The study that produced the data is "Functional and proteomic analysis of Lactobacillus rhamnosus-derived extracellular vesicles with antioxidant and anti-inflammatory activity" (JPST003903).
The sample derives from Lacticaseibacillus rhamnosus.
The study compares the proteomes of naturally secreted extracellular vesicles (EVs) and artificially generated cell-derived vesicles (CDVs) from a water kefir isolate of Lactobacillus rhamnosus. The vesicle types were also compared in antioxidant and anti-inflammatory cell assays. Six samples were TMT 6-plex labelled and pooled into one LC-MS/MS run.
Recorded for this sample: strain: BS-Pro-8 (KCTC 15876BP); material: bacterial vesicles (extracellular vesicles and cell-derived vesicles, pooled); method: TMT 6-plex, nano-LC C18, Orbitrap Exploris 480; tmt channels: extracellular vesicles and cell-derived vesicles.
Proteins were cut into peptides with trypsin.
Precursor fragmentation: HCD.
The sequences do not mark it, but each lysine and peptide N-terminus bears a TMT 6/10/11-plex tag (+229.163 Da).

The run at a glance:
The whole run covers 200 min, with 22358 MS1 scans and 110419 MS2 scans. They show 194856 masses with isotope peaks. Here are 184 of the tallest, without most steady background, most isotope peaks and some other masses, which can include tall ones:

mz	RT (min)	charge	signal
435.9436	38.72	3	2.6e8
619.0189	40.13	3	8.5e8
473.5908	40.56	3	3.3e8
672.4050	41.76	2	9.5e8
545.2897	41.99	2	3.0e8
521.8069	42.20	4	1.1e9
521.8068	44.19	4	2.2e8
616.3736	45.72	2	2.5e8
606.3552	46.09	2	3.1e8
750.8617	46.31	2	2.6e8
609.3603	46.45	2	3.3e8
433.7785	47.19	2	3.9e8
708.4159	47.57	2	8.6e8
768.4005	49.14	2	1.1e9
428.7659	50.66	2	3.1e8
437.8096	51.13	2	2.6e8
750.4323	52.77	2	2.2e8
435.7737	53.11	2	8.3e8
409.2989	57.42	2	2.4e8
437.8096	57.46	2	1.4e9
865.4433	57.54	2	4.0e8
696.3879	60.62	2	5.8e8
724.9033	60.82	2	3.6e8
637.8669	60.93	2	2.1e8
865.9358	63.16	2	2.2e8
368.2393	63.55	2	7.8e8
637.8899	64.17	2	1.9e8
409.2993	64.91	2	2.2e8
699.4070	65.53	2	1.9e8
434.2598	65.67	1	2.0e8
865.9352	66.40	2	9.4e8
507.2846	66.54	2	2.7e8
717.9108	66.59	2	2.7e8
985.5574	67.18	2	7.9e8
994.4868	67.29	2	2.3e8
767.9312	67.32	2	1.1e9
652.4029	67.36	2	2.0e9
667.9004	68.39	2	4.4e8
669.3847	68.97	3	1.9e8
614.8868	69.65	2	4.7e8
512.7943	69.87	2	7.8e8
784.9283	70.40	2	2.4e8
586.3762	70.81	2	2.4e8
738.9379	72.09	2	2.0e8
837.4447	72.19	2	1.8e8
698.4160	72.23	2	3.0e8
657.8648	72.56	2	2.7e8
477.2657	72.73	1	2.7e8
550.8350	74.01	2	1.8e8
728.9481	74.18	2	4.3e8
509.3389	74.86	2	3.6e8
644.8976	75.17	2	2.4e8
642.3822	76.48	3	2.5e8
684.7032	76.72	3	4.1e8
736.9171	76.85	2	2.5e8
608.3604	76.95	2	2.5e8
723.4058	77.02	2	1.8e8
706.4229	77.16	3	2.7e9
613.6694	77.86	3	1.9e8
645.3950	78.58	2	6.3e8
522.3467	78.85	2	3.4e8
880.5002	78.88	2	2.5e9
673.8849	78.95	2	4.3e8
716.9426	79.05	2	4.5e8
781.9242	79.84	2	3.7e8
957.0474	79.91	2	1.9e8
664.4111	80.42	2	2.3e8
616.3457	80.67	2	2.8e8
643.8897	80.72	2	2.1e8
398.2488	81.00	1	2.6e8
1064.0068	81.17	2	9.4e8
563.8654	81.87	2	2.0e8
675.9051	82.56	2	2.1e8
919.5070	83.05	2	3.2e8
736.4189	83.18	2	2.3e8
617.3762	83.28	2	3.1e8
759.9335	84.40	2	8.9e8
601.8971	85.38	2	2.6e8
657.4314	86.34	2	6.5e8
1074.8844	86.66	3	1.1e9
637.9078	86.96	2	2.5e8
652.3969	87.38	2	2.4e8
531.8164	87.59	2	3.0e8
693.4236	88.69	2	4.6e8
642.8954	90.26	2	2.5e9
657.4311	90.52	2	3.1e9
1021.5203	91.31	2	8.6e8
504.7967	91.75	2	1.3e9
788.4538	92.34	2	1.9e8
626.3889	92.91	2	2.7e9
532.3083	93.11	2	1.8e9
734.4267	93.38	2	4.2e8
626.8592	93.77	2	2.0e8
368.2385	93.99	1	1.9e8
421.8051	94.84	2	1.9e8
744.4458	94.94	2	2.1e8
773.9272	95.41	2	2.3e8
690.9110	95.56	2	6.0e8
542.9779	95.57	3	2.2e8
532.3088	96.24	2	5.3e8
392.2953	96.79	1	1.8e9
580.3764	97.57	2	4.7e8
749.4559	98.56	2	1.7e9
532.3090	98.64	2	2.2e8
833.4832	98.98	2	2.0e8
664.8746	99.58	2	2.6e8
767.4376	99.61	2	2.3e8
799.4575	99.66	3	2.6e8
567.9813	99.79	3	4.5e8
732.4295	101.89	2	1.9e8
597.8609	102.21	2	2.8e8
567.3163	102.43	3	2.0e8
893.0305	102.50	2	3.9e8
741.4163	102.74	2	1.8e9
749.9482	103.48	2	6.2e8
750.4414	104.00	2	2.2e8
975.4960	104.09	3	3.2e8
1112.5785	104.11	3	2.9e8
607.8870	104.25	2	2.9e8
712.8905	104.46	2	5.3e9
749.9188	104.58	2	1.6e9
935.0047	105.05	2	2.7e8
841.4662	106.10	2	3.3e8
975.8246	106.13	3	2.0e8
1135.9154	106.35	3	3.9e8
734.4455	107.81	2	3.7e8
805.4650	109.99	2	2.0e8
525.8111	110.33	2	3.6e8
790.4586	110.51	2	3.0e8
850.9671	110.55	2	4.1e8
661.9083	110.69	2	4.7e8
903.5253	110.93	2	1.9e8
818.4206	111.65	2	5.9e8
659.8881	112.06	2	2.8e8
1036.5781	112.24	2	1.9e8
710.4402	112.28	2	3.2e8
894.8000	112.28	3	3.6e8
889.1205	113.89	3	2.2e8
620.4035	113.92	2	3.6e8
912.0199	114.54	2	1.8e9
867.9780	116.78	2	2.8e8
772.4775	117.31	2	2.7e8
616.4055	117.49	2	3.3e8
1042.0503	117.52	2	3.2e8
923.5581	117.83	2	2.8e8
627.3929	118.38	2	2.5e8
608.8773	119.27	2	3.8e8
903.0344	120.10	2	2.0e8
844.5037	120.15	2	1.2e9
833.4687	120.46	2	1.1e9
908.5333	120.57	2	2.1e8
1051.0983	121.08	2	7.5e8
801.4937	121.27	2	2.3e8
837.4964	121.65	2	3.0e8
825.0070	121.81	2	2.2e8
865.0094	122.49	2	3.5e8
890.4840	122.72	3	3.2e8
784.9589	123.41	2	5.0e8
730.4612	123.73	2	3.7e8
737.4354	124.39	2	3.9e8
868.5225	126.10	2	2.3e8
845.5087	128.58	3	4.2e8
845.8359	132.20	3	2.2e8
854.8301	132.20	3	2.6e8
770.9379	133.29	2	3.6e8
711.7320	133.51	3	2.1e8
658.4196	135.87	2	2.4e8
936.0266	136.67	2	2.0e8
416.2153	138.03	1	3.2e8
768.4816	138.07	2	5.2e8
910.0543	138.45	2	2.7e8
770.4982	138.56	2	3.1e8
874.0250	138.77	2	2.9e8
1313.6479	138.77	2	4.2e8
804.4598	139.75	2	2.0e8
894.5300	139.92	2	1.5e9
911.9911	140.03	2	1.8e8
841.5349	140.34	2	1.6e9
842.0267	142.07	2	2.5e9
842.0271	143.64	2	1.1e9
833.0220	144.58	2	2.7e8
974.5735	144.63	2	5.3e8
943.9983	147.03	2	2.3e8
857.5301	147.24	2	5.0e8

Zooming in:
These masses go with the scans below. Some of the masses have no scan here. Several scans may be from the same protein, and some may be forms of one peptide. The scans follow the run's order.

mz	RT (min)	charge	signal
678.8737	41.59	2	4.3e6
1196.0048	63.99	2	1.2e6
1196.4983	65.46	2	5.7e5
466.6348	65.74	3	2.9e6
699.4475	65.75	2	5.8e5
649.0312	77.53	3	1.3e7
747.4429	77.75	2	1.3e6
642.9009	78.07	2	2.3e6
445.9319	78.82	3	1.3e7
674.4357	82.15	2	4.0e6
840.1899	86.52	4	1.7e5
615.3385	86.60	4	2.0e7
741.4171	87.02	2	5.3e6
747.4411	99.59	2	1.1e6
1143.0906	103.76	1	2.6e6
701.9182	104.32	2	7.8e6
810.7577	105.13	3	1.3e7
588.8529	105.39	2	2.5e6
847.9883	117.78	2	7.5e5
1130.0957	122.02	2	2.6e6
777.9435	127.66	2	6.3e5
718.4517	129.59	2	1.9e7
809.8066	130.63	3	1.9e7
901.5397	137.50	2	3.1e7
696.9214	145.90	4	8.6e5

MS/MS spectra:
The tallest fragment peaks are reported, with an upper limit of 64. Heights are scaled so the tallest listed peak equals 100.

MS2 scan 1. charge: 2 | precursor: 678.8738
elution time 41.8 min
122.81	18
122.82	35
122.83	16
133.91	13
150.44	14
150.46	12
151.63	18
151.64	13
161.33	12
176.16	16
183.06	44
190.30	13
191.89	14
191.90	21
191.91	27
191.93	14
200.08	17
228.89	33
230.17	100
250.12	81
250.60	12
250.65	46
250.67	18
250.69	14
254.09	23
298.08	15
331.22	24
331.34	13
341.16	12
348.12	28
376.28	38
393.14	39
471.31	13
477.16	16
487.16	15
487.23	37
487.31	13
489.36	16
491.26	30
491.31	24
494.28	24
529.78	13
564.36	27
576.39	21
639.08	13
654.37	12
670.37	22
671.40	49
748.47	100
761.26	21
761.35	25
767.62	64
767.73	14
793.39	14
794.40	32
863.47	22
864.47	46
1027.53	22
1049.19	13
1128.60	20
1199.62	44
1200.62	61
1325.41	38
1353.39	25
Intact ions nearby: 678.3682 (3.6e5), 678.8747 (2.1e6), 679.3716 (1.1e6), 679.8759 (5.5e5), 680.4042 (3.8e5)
Fragment ions:
376.28,y1
564.36,y3
863.47,y6
331.22,b1
494.28,b2
793.39,b5
230.17,intact tag
Best hit: TYPSDTSK
Reliability: 40%

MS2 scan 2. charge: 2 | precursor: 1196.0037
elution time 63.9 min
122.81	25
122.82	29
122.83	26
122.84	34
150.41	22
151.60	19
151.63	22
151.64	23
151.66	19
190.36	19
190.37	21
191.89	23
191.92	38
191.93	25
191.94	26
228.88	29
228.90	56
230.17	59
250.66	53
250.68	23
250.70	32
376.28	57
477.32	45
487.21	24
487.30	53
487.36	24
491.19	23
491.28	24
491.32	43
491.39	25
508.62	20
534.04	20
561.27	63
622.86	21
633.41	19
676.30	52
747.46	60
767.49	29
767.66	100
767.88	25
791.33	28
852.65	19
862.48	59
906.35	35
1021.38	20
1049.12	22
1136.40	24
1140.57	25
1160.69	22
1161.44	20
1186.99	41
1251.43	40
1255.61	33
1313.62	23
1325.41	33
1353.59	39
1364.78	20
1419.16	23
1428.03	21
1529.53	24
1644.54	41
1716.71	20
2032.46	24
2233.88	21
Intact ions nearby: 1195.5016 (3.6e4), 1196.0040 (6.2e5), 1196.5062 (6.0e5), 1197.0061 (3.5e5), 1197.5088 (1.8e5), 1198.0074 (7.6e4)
Fragment ions:
376.28,y1
477.32,y2
633.41,y4
747.46,y5
862.48,y6
1140.57,y8
1255.61,y9
561.27,b3
676.30,b4
791.33,b5
906.35,b6
1021.38,b7
1136.40,b8
1251.43,b9
1529.53,b11
1644.54,b12
1353.59,y10-NH3
1186.99,parent-H2O++
230.17,intact tag
Best hit: DTDDDDDDDYDDNGVTK
Reliability: 99%

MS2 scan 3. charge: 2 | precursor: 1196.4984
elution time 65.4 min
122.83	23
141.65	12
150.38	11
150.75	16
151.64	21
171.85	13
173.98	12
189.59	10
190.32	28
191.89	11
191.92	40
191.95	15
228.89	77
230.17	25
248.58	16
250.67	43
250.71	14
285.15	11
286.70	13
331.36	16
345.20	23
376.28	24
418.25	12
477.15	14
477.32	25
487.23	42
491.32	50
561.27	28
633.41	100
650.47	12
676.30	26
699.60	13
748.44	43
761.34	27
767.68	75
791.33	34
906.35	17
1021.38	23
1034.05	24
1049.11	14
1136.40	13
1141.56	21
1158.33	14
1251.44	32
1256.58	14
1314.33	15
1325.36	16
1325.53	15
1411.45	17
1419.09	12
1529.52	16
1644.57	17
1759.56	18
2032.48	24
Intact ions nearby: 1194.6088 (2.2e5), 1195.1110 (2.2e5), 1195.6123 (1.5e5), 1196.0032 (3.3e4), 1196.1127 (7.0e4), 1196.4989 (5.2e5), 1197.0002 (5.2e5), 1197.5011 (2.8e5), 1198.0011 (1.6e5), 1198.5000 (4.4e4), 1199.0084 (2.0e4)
Against scan 2, this peptide measures about 0.99 Da heavier. Recurring here: scan 2's b7, b8, b9, b11, b12, y1, y2 and y4. Shifted by that mass: scan 2's y5 to 748.44, y8 to 1141.56, y9 to 1256.58.
Fragment ions:
376.28,y1
477.32,y2
633.41,y4
748.44,y5
1141.56,y8
1256.58,y9
345.20,b1
561.27,b3
676.30,b4
791.33,b5
906.35,b6
1021.38,b7
1136.40,b8
1251.44,b9
1529.52,b11
1644.57,b12
1759.56,b13
418.25,a2
230.17,intact tag
Best hit: DTDDDDDDDYDDN(+0.98)GVTK
Reliability: 99%

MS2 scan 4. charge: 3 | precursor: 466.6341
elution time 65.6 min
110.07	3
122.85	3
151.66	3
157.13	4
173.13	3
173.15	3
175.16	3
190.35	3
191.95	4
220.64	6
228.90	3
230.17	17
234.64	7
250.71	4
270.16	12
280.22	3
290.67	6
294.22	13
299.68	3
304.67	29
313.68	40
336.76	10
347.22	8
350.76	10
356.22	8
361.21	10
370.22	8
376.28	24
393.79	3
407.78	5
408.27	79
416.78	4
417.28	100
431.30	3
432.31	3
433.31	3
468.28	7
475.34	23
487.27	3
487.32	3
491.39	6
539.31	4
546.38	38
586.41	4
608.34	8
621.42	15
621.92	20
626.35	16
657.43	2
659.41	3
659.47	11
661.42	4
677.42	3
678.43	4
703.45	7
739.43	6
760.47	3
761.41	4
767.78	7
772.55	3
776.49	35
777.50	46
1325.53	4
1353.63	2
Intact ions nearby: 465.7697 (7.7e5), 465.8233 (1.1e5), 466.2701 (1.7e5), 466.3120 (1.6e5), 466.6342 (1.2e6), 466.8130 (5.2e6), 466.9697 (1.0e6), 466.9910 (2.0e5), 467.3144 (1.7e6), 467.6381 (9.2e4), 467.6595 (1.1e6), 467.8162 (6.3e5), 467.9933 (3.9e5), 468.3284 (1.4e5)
Fragment ions:
376.28,y1
475.34,y2
546.38,y3
659.47,y4
772.55,y5
468.28,b2
234.64,b2++
539.31,b3
270.16,b3++
626.35,b4
313.68,b4++
739.43,b5
370.22,b5++
608.34,b4-H2O
304.67,b4-H2O++
361.21,b5-H2O++
110.07,immonium H
230.17,intact tag
Best hit: THASILAVK
Reliability: 99%

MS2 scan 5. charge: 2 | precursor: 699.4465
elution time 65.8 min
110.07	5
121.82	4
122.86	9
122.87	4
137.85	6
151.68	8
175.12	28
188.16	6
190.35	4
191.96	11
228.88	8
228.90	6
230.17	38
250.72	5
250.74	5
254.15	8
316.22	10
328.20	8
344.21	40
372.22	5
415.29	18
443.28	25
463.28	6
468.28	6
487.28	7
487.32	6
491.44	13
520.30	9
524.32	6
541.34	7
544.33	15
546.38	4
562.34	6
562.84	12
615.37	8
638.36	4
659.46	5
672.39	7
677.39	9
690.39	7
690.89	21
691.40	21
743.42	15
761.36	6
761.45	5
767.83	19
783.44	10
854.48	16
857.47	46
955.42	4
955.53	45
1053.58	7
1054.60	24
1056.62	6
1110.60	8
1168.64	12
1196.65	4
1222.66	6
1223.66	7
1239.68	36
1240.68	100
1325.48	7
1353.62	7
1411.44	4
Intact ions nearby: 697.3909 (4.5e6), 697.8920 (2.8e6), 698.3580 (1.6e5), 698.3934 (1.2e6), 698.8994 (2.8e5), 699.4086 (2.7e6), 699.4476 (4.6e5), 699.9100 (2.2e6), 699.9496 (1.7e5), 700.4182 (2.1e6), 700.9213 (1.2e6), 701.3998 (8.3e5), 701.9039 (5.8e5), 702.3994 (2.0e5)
The same neutral mass as scan 4, in a different charge state and at about the same time. The peaks in common include that scan's b2, y3 and y4.
Fragment ions:
546.38,y3
659.46,y4
468.28,b2
110.07,immonium H
230.17,intact tag
Best hit: THASILAVK
Reliability: 90%
Probable co-eluting peptide: NVTAGANPVGIR, 2+, precursor 699.41. Ions: y1 175.12, b2 443.28, y5 541.34, b3 544.33, b4 615.37, b5 672.39, b6 743.42, y8 783.44, y9 854.48, b7 857.47, y10 955.53, y11 1054.60, b10 1110.60

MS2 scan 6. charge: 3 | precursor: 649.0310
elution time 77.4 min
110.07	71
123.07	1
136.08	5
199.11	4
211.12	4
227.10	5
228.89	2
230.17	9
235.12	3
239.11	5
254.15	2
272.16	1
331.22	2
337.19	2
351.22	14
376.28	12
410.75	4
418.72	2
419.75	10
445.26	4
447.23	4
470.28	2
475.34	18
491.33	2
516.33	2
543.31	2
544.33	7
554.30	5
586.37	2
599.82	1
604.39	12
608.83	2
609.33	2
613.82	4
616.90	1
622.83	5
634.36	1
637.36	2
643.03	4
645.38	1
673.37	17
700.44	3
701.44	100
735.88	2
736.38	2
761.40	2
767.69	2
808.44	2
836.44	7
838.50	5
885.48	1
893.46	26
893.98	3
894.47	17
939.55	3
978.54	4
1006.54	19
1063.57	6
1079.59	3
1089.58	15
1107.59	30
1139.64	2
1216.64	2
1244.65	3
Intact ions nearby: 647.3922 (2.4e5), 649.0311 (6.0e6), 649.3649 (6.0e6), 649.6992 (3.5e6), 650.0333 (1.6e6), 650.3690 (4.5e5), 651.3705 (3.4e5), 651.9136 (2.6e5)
Fragment ions:
376.28,y1
475.34,y2
604.39,y3
701.44,y4
351.22,y4++
838.50,y5
419.75,y5++
939.55,y6
470.28,y6++
331.22,b1
445.26,b2
544.33,b3
673.37,b4
836.44,b5
893.46,b6
1006.54,b7
1107.59,b8
1244.65,b9
622.83,b9++
735.88,b11++
586.37,y3-H2O
410.75,y5-H2O++
1089.58,b8-H2O
613.82,b9-H2O++
516.33,a3
645.38,a4
808.44,a5
978.54,a7
1079.59,a8
1216.64,a9
643.03,parent-H2O+++
199.11,int PE-CO
211.12,int TH-CO
227.10,int PE
235.12,int HP
239.11,int TH
254.15,int GLT-H2O
272.16,int GLT
110.07,immonium H
136.08,immonium Y
230.17,intact tag
736.38,b11++ M+1
Best hit: TNVEYGLTHPEVK
Reliability: 99%

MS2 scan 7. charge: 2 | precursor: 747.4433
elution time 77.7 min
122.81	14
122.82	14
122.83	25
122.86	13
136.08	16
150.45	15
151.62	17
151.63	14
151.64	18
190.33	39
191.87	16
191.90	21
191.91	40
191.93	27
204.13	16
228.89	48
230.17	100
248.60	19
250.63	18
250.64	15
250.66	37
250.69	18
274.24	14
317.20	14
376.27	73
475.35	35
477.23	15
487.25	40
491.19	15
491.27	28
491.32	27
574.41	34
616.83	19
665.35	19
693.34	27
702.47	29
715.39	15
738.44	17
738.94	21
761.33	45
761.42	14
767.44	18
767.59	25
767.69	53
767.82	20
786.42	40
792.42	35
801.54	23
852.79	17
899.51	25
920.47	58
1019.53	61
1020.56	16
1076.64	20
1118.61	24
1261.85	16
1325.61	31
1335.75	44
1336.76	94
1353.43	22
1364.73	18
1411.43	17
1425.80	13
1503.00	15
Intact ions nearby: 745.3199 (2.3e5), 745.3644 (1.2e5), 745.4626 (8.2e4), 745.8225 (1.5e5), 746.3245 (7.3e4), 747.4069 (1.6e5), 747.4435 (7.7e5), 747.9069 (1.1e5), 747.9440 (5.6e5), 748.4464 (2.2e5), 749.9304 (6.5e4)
Fragment ions:
376.27,y1
475.35,y2
574.41,y3
702.47,y4
801.54,y5
1076.64,y8
317.20,b1
693.34,b5
792.42,b6
920.47,b7
1019.53,b8
1118.61,b9
665.35,a5
738.44,parent-H2O++
230.17,intact tag
738.94,parent-H2O++ M+1
Best hit: STSGMVQVVK
Reliability: 99%

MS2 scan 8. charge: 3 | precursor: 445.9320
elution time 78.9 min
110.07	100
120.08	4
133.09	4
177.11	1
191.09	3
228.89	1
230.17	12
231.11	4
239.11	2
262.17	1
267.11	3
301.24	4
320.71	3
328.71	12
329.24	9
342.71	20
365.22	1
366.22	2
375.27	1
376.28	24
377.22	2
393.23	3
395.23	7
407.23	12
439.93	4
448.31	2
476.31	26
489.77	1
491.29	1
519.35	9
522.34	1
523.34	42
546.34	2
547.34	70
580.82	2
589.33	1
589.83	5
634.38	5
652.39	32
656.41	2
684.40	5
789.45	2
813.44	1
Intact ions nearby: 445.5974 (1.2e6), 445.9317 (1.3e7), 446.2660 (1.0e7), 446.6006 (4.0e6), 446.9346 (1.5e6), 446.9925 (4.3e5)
Fragment ions:
376.28,y1
523.34,y2
262.17,y2++
652.39,y3
789.45,y4
395.23,y4++
329.24,b1
476.31,b2
547.34,b3
684.40,b4
342.71,b4++
813.44,b5
407.23,b5++
634.38,y3-H2O
301.24,a1
448.31,a2
519.35,a3
656.41,a4
439.93,parent-H2O+++
239.11,int HE-CO
267.11,int HE
110.07,immonium H
120.08,immonium F
230.17,intact tag
Best hit: VFAHEFK
Reliability: 99%

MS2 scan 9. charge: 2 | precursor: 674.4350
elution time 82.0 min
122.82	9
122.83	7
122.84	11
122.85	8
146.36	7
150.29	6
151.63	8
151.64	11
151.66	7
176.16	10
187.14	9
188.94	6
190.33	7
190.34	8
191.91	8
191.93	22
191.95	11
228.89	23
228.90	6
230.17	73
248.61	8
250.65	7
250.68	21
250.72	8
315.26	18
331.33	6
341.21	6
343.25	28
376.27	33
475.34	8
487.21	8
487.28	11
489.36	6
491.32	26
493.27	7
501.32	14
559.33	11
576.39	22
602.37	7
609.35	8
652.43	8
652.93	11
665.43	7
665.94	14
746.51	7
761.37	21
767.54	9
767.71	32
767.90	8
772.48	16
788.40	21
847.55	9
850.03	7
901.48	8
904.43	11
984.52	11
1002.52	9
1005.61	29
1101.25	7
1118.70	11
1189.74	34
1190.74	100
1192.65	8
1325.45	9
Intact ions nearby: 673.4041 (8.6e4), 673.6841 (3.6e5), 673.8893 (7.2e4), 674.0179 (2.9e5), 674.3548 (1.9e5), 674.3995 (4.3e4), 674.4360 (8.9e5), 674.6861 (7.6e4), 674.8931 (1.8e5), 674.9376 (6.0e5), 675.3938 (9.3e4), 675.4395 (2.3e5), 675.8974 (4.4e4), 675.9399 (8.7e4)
Fragment ions:
376.27,y1
475.34,y2
576.39,y3
746.51,y5
847.55,y6
1005.61,y8
343.25,b1
501.32,b3
602.37,b4
772.48,b6
315.26,a1
665.43,parent-H2O++
230.17,intact tag
Best hit: LGTTAVTVK
Reliability: 99%
Probable co-eluting peptide: VTENDLTIESVHYNR, 3+, precursor 673.68. Ions: b3 559.33, b5 788.40, b6 901.48, y7 904.43

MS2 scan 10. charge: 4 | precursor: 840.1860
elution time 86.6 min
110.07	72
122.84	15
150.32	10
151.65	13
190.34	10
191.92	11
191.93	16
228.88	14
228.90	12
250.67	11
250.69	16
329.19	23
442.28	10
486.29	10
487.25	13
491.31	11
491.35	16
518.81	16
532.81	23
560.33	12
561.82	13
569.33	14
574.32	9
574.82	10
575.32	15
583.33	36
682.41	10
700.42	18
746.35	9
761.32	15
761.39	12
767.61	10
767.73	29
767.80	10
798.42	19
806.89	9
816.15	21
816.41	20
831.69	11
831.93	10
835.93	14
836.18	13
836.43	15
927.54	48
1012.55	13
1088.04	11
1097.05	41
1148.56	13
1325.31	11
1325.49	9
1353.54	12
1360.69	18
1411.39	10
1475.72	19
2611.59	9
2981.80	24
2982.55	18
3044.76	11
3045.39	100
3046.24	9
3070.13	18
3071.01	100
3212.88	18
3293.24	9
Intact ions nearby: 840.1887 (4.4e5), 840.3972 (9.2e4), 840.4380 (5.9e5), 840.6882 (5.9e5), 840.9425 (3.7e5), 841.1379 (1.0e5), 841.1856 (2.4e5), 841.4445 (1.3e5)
Fragment ions:
329.19,y3
442.28,y4
798.42,y7
1012.55,y9
1360.69,y12
1475.72,y13
806.89,y14++
1097.05,y20++
486.29,b3
700.42,b5
927.54,b7
532.81,b8++
583.33,b9++
1088.04,y20-H2O++
682.41,b5-H2O
574.32,b9-H2O++
574.82,b9-NH3++
835.93,parent-NH3++++
110.07,immonium H
836.18,parent-NH3++++ M+1
836.43,parent-NH3++++ M+2
Best hit: NAALTLNHTPVQAANHN(+0.98)GQYTINNQLPGR
Reliability: 90%

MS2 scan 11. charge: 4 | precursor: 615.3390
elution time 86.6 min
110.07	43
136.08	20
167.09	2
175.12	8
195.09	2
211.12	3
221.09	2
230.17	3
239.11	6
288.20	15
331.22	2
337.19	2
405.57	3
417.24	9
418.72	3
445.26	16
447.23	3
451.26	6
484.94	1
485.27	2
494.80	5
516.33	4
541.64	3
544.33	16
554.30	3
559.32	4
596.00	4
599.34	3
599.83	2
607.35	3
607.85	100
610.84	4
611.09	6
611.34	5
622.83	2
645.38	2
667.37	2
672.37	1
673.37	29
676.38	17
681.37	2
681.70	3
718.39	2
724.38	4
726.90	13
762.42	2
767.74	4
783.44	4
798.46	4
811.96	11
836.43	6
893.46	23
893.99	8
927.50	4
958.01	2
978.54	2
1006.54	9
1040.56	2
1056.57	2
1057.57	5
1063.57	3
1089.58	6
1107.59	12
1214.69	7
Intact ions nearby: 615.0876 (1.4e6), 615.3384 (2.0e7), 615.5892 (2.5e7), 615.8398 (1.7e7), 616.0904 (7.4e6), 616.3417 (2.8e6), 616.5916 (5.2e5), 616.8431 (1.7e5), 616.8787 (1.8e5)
Compared with scan 6, the neutral mass is about 513.26 Da heavier. Shared peaks include that scan's b2, b3, b4, b5, b6, b7, b8 and b9++. Moved by the same mass, divided by the ion's charge: scan 6's y4 to 1214.69 (y8 here), y4++ to 607.85 (y8++ here), y5++ to 676.38 (y9++ here), y6++ to 726.90 (y10++ here).
Fragment ions:
175.12,y1
288.20,y2
417.24,y3
494.80,y6++
559.32,y7++
1214.69,y8
607.85,y8++
405.57,y8+++
676.38,y9++
451.26,y9+++
726.90,y10++
484.94,y10+++
783.44,y11++
811.96,y12++
541.64,y12+++
596.00,y13+++
958.01,y14++
331.22,b1
445.26,b2
544.33,b3
673.37,b4
836.43,b5
893.46,b6
1006.54,b7
1107.59,b8
622.83,b9++
681.37,b14+++
724.38,b15+++
599.34,y8-NH3++
667.37,y9-H2O++
718.39,y10-NH3++
1089.58,b8-H2O
516.33,a3
645.38,a4
978.54,a7
610.84,parent-H2O++++
611.09,parent-NH3++++
211.12,int TH-CO
221.09,int YG
239.11,int TH
798.46,int PEVKD
927.50,int PEVKDE
110.07,immonium H
136.08,immonium Y
230.17,intact tag
485.27,y10+++ M+1
611.34,parent-NH3++++ M+1
681.70,b14+++ M+1
Best hit: TNVEYGLTHPEVKDELR
Reliability: 99%

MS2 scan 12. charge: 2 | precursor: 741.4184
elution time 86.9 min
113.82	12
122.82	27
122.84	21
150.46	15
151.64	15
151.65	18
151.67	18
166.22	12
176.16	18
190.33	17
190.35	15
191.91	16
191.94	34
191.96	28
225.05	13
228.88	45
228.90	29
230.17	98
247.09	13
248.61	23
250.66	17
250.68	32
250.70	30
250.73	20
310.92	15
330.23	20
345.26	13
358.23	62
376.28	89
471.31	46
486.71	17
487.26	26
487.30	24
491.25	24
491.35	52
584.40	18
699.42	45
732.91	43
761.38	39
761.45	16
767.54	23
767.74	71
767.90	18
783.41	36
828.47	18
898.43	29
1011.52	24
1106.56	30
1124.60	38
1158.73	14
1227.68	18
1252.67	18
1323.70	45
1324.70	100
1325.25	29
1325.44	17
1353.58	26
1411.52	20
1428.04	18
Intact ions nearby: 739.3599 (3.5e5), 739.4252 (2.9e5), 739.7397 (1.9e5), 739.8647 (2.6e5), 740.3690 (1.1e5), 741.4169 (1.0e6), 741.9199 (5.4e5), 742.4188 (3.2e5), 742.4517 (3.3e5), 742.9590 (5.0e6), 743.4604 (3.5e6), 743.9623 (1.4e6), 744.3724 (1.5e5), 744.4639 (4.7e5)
Fragment ions:
376.28,y1
783.41,y4
898.43,y5
1011.52,y6
1124.60,y7
358.23,b1
471.31,b2
584.40,b3
699.42,b4
828.47,b5
1106.56,b7
330.23,a1
732.91,parent-NH3++
230.17,intact tag
Best hit: QLIDEYDK
Reliability: 99%

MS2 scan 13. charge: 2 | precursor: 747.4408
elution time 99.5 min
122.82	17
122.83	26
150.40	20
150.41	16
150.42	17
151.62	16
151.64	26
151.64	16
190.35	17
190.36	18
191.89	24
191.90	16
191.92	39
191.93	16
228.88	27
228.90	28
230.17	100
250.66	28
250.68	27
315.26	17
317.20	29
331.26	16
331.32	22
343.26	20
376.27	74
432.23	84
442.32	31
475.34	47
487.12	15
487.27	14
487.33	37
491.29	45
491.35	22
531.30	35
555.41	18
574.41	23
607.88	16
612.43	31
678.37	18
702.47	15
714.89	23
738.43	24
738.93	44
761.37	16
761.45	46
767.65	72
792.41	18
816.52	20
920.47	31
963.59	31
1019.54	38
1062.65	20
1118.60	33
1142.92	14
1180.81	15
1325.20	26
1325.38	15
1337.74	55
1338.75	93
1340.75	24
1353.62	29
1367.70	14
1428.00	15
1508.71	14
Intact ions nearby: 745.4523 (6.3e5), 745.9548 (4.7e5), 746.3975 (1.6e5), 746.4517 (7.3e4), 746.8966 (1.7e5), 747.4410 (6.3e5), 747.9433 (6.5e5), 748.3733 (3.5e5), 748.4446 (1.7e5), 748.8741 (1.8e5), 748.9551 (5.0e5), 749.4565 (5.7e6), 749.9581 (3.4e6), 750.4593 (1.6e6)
The same precursor as scan 7, but 22 min later. Shared peaks include scan 7's b6, b7, b8, b9, y1, y2, y3 and y4.
Fragment ions:
376.27,y1
475.34,y2
574.41,y3
702.47,y4
317.20,b1
792.41,b6
920.47,b7
1019.54,b8
1118.60,b9
487.27,b3-H2O
738.43,parent-H2O++
738.93,parent-NH3++
230.17,intact tag
Best hit: STSGMVQVVK
Reliability: 99%

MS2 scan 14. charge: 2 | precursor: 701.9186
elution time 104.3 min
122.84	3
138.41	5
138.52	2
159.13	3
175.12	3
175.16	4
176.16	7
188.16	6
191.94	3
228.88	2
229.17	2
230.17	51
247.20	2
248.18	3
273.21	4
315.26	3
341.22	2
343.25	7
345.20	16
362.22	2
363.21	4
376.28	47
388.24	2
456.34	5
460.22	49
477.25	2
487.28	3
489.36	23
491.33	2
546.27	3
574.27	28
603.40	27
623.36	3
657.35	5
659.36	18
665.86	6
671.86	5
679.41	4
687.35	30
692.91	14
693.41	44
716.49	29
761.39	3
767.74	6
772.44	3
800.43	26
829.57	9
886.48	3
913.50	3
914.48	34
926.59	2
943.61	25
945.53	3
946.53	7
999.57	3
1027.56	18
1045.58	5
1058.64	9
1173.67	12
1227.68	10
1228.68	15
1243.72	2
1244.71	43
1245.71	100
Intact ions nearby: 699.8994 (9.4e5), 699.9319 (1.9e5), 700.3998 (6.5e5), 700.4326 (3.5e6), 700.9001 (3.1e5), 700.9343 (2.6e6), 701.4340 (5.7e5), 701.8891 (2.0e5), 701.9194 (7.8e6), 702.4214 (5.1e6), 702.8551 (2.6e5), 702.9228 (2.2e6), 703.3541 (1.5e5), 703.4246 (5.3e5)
Fragment ions:
376.28,y1
489.36,y2
603.40,y3
716.49,y4
829.57,y5
943.61,y6
1058.64,y7
345.20,b1
460.22,b2
574.27,b3
687.35,b4
800.43,b5
914.48,b6
1027.56,b7
926.59,y6-NH3
546.27,a3
659.36,a4
772.44,a5
886.48,a6
999.57,a7
692.91,parent-H2O++
693.41,parent-NH3++
341.22,int NIL
230.17,intact tag
Best hit: DDNILNIK
Reliability: 99%

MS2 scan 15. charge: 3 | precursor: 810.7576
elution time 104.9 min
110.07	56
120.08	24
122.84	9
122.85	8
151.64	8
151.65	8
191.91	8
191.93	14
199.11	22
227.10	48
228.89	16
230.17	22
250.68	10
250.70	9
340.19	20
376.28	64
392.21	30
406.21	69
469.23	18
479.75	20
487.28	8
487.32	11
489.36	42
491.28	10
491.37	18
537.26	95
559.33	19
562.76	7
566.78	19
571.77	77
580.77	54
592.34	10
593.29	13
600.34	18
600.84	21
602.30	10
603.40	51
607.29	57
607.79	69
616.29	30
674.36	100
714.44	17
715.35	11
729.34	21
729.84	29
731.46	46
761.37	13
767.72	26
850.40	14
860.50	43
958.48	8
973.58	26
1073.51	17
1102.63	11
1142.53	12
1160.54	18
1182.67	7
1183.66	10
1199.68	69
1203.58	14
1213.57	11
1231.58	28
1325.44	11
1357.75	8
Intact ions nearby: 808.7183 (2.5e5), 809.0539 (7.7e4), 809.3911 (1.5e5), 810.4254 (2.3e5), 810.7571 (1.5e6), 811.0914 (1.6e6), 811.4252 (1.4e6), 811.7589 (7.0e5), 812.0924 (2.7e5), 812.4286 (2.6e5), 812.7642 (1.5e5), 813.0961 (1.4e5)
Fragment ions:
376.28,y1
489.36,y2
603.40,y3
731.46,y4
860.50,y5
973.58,y6
1102.63,y7
1199.68,y8
600.34,y8++
1357.75,y10
559.33,b3
674.36,b4
406.21,b5++
958.48,b6
479.75,b6++
1073.51,b7
537.26,b7++
1160.54,b8
580.77,b8++
1231.58,b9
616.29,b9++
729.34,b11++
850.40,b13++
714.44,y4-NH3
1142.53,b8-H2O
571.77,b8-H2O++
1213.57,b9-H2O
607.29,b9-H2O++
1203.58,a9
199.11,int PE-CO
227.10,int PE
340.19,int PEL
469.23,int PELE
110.07,immonium H
120.08,immonium F
230.17,intact tag
600.84,y8++ M+1
607.79,b9-H2O++ M+1
729.84,b11++ M+1
Best hit: SIEDHFDSAPELEQNLK
Reliability: 99%

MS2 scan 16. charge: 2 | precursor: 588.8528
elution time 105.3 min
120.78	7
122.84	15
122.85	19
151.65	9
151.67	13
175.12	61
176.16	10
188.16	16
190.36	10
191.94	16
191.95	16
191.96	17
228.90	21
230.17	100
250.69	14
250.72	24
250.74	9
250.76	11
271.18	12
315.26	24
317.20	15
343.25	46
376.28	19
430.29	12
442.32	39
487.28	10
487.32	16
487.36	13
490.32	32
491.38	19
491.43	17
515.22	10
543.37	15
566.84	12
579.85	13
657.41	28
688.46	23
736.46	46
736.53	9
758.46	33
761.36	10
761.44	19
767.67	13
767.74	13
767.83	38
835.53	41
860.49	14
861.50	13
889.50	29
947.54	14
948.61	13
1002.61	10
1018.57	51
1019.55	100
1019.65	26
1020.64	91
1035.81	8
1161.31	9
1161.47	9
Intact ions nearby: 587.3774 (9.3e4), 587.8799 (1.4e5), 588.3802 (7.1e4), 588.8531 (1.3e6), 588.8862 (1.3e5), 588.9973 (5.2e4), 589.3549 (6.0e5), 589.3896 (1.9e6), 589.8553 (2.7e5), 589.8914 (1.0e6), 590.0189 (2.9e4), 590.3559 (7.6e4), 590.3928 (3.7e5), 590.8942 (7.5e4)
Fragment ions:
175.12,y1
860.49,y7
317.20,b1
430.29,b2
543.37,b3
657.41,b4
758.46,b5
889.50,b6
271.18,y2-NH3
861.50,a6
579.85,parent-H2O++
230.17,intact tag
Best hit: SLLNTMIR
Reliability: 99%

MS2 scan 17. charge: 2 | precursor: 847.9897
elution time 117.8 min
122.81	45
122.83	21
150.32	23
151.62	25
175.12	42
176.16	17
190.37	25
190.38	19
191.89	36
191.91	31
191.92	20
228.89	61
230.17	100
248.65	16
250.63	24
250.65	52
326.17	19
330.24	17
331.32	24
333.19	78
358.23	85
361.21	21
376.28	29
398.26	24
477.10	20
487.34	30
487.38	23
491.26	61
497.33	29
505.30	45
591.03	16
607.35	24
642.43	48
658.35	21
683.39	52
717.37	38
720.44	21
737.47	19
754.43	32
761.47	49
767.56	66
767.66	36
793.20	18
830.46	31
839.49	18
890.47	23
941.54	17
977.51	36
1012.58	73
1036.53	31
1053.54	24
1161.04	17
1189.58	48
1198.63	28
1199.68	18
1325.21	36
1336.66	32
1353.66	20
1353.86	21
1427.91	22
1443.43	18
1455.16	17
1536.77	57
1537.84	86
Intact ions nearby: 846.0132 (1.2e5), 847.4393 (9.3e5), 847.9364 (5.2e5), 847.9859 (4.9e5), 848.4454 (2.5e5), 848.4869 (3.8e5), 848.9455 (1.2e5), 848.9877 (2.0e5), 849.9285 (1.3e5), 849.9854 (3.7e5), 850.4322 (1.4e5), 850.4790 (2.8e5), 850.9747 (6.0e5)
Fragment ions:
175.12,y1
642.43,y6
941.54,y9
1012.58,y10
1198.63,y12
398.26,b2
497.33,b3
683.39,b5
754.43,b6
1053.54,b9
839.49,parent-NH3++
230.17,intact tag
Best hit: PAVADAPSDLAIIGR
Reliability: 75%

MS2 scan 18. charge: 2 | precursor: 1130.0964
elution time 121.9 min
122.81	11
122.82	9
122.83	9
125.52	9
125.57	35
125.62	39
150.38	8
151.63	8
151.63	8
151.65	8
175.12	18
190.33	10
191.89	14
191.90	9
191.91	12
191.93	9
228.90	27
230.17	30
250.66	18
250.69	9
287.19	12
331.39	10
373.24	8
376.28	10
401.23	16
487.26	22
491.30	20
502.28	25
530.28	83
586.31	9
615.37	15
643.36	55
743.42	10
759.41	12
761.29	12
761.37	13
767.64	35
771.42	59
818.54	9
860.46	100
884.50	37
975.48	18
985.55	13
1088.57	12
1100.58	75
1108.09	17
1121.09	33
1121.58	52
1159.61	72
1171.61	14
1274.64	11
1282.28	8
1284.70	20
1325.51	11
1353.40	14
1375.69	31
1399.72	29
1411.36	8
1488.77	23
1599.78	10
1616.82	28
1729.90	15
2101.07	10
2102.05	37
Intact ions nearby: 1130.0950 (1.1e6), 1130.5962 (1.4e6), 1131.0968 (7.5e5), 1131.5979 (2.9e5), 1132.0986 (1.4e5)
Fragment ions:
175.12,y1
759.41,y6
860.46,y7
975.48,y8
1088.57,y9
1159.61,y10
1274.64,y11
1375.69,y12
1488.77,y13
1616.82,y14
1729.90,y15
287.19,b1
401.23,b2
530.28,b3
643.36,b4
771.42,b5
884.50,b6
985.55,b7
1100.58,b8
1171.61,b9
1284.70,b10
1399.72,b11
1599.78,y14-NH3
373.24,a2
502.28,a3
615.37,a4
743.42,a5
1121.09,parent-H2O++
1121.58,parent-NH3++
230.17,intact tag
Best hit: GNEIQLTDAIDTLNQTQR
Reliability: 99%

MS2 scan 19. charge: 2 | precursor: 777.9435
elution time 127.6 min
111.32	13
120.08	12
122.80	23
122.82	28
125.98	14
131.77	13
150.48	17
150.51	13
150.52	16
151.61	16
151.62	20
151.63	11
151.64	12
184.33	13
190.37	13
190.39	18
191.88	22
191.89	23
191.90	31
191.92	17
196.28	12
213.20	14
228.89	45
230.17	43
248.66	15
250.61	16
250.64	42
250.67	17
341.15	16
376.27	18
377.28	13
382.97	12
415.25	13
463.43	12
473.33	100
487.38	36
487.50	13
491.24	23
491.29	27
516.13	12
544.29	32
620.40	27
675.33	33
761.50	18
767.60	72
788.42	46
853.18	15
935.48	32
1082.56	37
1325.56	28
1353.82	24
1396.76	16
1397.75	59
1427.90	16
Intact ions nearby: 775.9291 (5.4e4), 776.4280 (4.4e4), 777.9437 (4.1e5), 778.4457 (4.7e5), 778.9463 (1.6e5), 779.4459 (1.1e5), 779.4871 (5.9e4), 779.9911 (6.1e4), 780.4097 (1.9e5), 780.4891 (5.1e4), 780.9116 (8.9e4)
Fragment ions:
376.27,y1
473.33,y2
620.40,y3
415.25,b2
544.29,b3
675.33,b4
788.42,b5
935.48,b6
1082.56,b7
120.08,immonium F
230.17,intact tag
Best hit: GQEMLFFPK
Reliability: 99%

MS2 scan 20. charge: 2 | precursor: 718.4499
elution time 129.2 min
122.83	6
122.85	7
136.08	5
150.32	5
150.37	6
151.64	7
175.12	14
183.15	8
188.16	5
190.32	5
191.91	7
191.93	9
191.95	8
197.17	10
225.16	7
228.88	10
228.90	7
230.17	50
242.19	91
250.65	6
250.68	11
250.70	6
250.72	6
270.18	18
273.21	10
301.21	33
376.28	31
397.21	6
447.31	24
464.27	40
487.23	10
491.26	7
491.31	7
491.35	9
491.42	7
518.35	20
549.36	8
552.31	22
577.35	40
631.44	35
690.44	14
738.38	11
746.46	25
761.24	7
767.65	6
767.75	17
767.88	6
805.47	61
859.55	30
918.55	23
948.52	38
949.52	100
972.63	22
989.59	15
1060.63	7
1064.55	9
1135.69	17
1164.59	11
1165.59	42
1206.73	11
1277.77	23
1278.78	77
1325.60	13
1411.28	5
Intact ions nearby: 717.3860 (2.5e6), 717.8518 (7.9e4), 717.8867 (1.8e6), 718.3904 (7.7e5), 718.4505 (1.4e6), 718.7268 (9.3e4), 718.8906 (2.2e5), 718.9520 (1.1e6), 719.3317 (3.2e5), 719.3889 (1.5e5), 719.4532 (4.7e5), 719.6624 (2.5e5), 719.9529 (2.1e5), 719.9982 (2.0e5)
Fragment ions:
376.28,y1
447.31,y2
518.35,y3
631.44,y4
746.46,y5
859.55,y6
972.63,y7
1135.69,y8
301.21,b1
464.27,b2
577.35,b3
690.44,b4
805.47,b5
918.55,b6
989.59,b7
1060.63,b8
273.21,a1
549.36,a3
136.08,immonium Y
230.17,intact tag
Best hit: AYILDLAAK
Reliability: 99%

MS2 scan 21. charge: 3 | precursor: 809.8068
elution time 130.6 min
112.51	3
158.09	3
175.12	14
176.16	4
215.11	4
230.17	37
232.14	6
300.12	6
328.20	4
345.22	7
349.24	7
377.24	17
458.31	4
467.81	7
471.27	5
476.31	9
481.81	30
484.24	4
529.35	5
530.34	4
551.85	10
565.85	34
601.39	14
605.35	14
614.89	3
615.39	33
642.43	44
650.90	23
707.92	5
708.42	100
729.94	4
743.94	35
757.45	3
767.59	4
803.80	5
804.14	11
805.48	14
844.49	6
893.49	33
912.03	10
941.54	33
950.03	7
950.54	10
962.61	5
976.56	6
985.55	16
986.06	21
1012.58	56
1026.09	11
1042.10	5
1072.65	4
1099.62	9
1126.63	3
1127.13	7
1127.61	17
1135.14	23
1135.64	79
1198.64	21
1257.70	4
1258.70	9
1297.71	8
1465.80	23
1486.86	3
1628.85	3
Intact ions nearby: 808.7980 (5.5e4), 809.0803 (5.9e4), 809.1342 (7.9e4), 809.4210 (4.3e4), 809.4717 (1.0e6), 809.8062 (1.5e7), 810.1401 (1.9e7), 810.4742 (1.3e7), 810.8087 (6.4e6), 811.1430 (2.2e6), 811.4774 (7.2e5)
Fragment ions:
175.12,y1
232.14,y2
345.22,y3
458.31,y4
529.35,y5
642.43,y6
757.45,y7
844.49,y8
941.54,y9
471.27,y9++
1012.58,y10
1127.61,y11
1198.64,y12
1297.71,y13
1465.80,y15
912.03,y16++
976.56,y17++
1026.09,y18++
377.24,b1
476.31,b2
605.35,b3
962.61,b4
481.81,b4++
530.34,b5++
565.85,b6++
615.39,b7++
650.90,b8++
708.42,b9++
1486.86,b10
743.94,b10++
893.49,b13++
950.03,b14++
985.55,b15++
1042.10,b16++
158.09,y1-NH3
215.11,y2-NH3
328.20,y3-NH3
349.24,a1
803.80,parent-H2O+++
804.14,parent-NH3+++
300.12,int PSD
484.24,int PSDLA
230.17,intact tag
950.54,b14++ M+1
986.06,b15++ M+1
Best hit: FVEKPAVADAPSDLAIIGR
Reliability: 99%

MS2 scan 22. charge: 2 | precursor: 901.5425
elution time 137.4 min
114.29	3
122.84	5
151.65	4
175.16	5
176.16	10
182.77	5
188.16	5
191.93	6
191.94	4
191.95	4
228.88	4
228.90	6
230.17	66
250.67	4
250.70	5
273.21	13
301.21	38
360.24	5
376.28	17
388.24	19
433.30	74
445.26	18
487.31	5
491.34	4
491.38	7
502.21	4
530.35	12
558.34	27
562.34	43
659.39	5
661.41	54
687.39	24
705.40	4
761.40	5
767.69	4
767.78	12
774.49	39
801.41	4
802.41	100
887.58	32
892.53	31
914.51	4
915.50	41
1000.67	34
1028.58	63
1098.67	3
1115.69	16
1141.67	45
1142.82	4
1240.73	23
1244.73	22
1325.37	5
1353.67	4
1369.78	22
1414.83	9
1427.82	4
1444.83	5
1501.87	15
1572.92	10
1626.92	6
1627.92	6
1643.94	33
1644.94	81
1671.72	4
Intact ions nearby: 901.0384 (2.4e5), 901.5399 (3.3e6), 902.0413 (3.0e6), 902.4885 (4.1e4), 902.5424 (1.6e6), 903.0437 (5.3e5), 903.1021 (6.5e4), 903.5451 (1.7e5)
Fragment ions:
376.28,y1
433.30,y2
562.34,y3
661.41,y4
774.49,y5
887.58,y6
1000.67,y7
1115.69,y8
1244.73,y9
1414.83,y11
1501.87,y12
301.21,b1
388.24,b2
445.26,b3
558.34,b4
687.39,b5
802.41,b6
915.50,b7
1028.58,b8
1141.67,b9
1240.73,b10
1369.78,b11
1098.67,y8-NH3
273.21,a1
360.24,a2
530.35,a4
659.39,a5
892.53,parent-H2O++
230.17,intact tag
Best hit: ASGIEDILIVEGK
Reliability: 99%

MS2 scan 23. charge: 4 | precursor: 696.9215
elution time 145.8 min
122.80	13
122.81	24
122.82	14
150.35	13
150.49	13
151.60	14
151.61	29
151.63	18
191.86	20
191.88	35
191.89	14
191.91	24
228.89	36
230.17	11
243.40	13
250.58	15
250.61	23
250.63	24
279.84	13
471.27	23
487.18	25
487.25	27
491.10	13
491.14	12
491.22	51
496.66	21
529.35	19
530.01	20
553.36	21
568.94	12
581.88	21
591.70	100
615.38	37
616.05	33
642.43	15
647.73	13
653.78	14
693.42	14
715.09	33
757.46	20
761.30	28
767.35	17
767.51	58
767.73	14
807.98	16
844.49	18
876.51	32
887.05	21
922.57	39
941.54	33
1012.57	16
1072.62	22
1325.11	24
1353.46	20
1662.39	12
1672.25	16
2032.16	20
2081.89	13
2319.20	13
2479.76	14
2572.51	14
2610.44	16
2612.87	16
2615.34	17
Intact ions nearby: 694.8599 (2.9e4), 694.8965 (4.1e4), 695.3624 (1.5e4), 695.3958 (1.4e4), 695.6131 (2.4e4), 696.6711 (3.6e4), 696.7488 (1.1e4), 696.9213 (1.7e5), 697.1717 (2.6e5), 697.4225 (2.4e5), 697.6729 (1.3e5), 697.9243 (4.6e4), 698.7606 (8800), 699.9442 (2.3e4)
Compared with scan 21, this peptide measures about 357.26 Da heavier. Shared peaks include scan 21's y5, y6, y7, y8, y9, y9++ and y10. Shifted by that mass, divided by the ion's charge: scan 21's b9++ to 887.05 (b10++ here), b10++ to 922.57 (b11++ here).
Fragment ions:
529.35,y5
642.43,y6
757.46,y7
844.49,y8
941.54,y9
471.27,y9++
1012.57,y10
496.66,b7+++
553.36,b9+++
887.05,b10++
591.70,b10+++
922.57,b11++
615.38,b11+++
647.73,b12+++
715.09,b14+++
230.17,intact tag
Best hit: KFVEKPAVADAPSDLAIIGR
Reliability: 90%

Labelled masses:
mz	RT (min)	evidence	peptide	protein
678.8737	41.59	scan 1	TYPSDTSK (only a guess)	Zinc-ribbon domain-containing protein (A0AB74IDP9), if the peptide is right
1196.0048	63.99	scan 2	DTDDDDDDDYDDNGVTK	Zinc-ribbon domain-containing protein (A0AB74IDP9)
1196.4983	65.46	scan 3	DTDDDDDDDYDDN(+0.98)GVTK	Zinc-ribbon domain-containing protein (A0AB74IDP9)
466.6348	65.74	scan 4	THASILAVK	gtaB
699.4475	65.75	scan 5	THASILAVK	gtaB
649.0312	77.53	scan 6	TNVEYGLTHPEVK	gtaB
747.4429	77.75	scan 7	STSGMVQVVK	Zinc-ribbon domain-containing protein (A0AB74IDP9)
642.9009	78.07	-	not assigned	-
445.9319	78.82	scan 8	VFAHEFK	gtaB
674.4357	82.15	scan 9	LGTTAVTVK	Zinc-ribbon domain-containing protein (A0AB74IDP9)
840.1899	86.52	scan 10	NAALTLNHTPVQAANHN(+0.98)GQYTINNQLPGR	Zinc-ribbon domain-containing protein (A0AB74IDP9)
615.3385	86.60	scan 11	TNVEYGLTHPEVKDELR	gtaB
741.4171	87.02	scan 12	QLIDEYDK	gtaB
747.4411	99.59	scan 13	STSGMVQVVK	Zinc-ribbon domain-containing protein (A0AB74IDP9)
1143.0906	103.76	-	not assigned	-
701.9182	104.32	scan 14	DDNILNIK	Zinc-ribbon domain-containing protein (A0AB74IDP9)
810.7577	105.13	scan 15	SIEDHFDSAPELEQNLK	gtaB
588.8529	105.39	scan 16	SLLNTMIR	Zinc-ribbon domain-containing protein (A0AB74IDP9)
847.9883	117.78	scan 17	PAVADAPSDLAIIGR (uncertain)	gtaB, if the peptide is right
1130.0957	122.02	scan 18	GNEIQLTDAIDTLNQTQR	gtaB
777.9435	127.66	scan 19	GQEMLFFPK	Zinc-ribbon domain-containing protein (A0AB74IDP9)
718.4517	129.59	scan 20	AYILDLAAK	gtaB
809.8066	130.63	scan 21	FVEKPAVADAPSDLAIIGR	gtaB
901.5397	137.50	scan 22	ASGIEDILIVEGK	gtaB
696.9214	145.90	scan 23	KFVEKPAVADAPSDLAIIGR	gtaB

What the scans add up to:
- Scans 2, 3, 7, 9, 10, 13, 14, 16 and 19: 7 peptides of Zinc-ribbon domain-containing protein (E6L36_09705, A0AB74IDP9). These scans cover residues 149-156, 159-168, 170-178, 183-191, 196-224, 279-295 and 355-362 of its 394 residues. Scan 1 may belong here too.
- Scans 4, 5, 6, 8, 11, 12, 15, 18, 20, 21, 22 and 23: 11 peptides of UTP--glucose-1-phosphate uridylyltransferase (gtaB, A0A6N2Y298). These scans cover residues 48-60, 64-80, 146-162, 190-209, 228-252 and 267-292 of its 306 residues. Scan 17 may belong here too.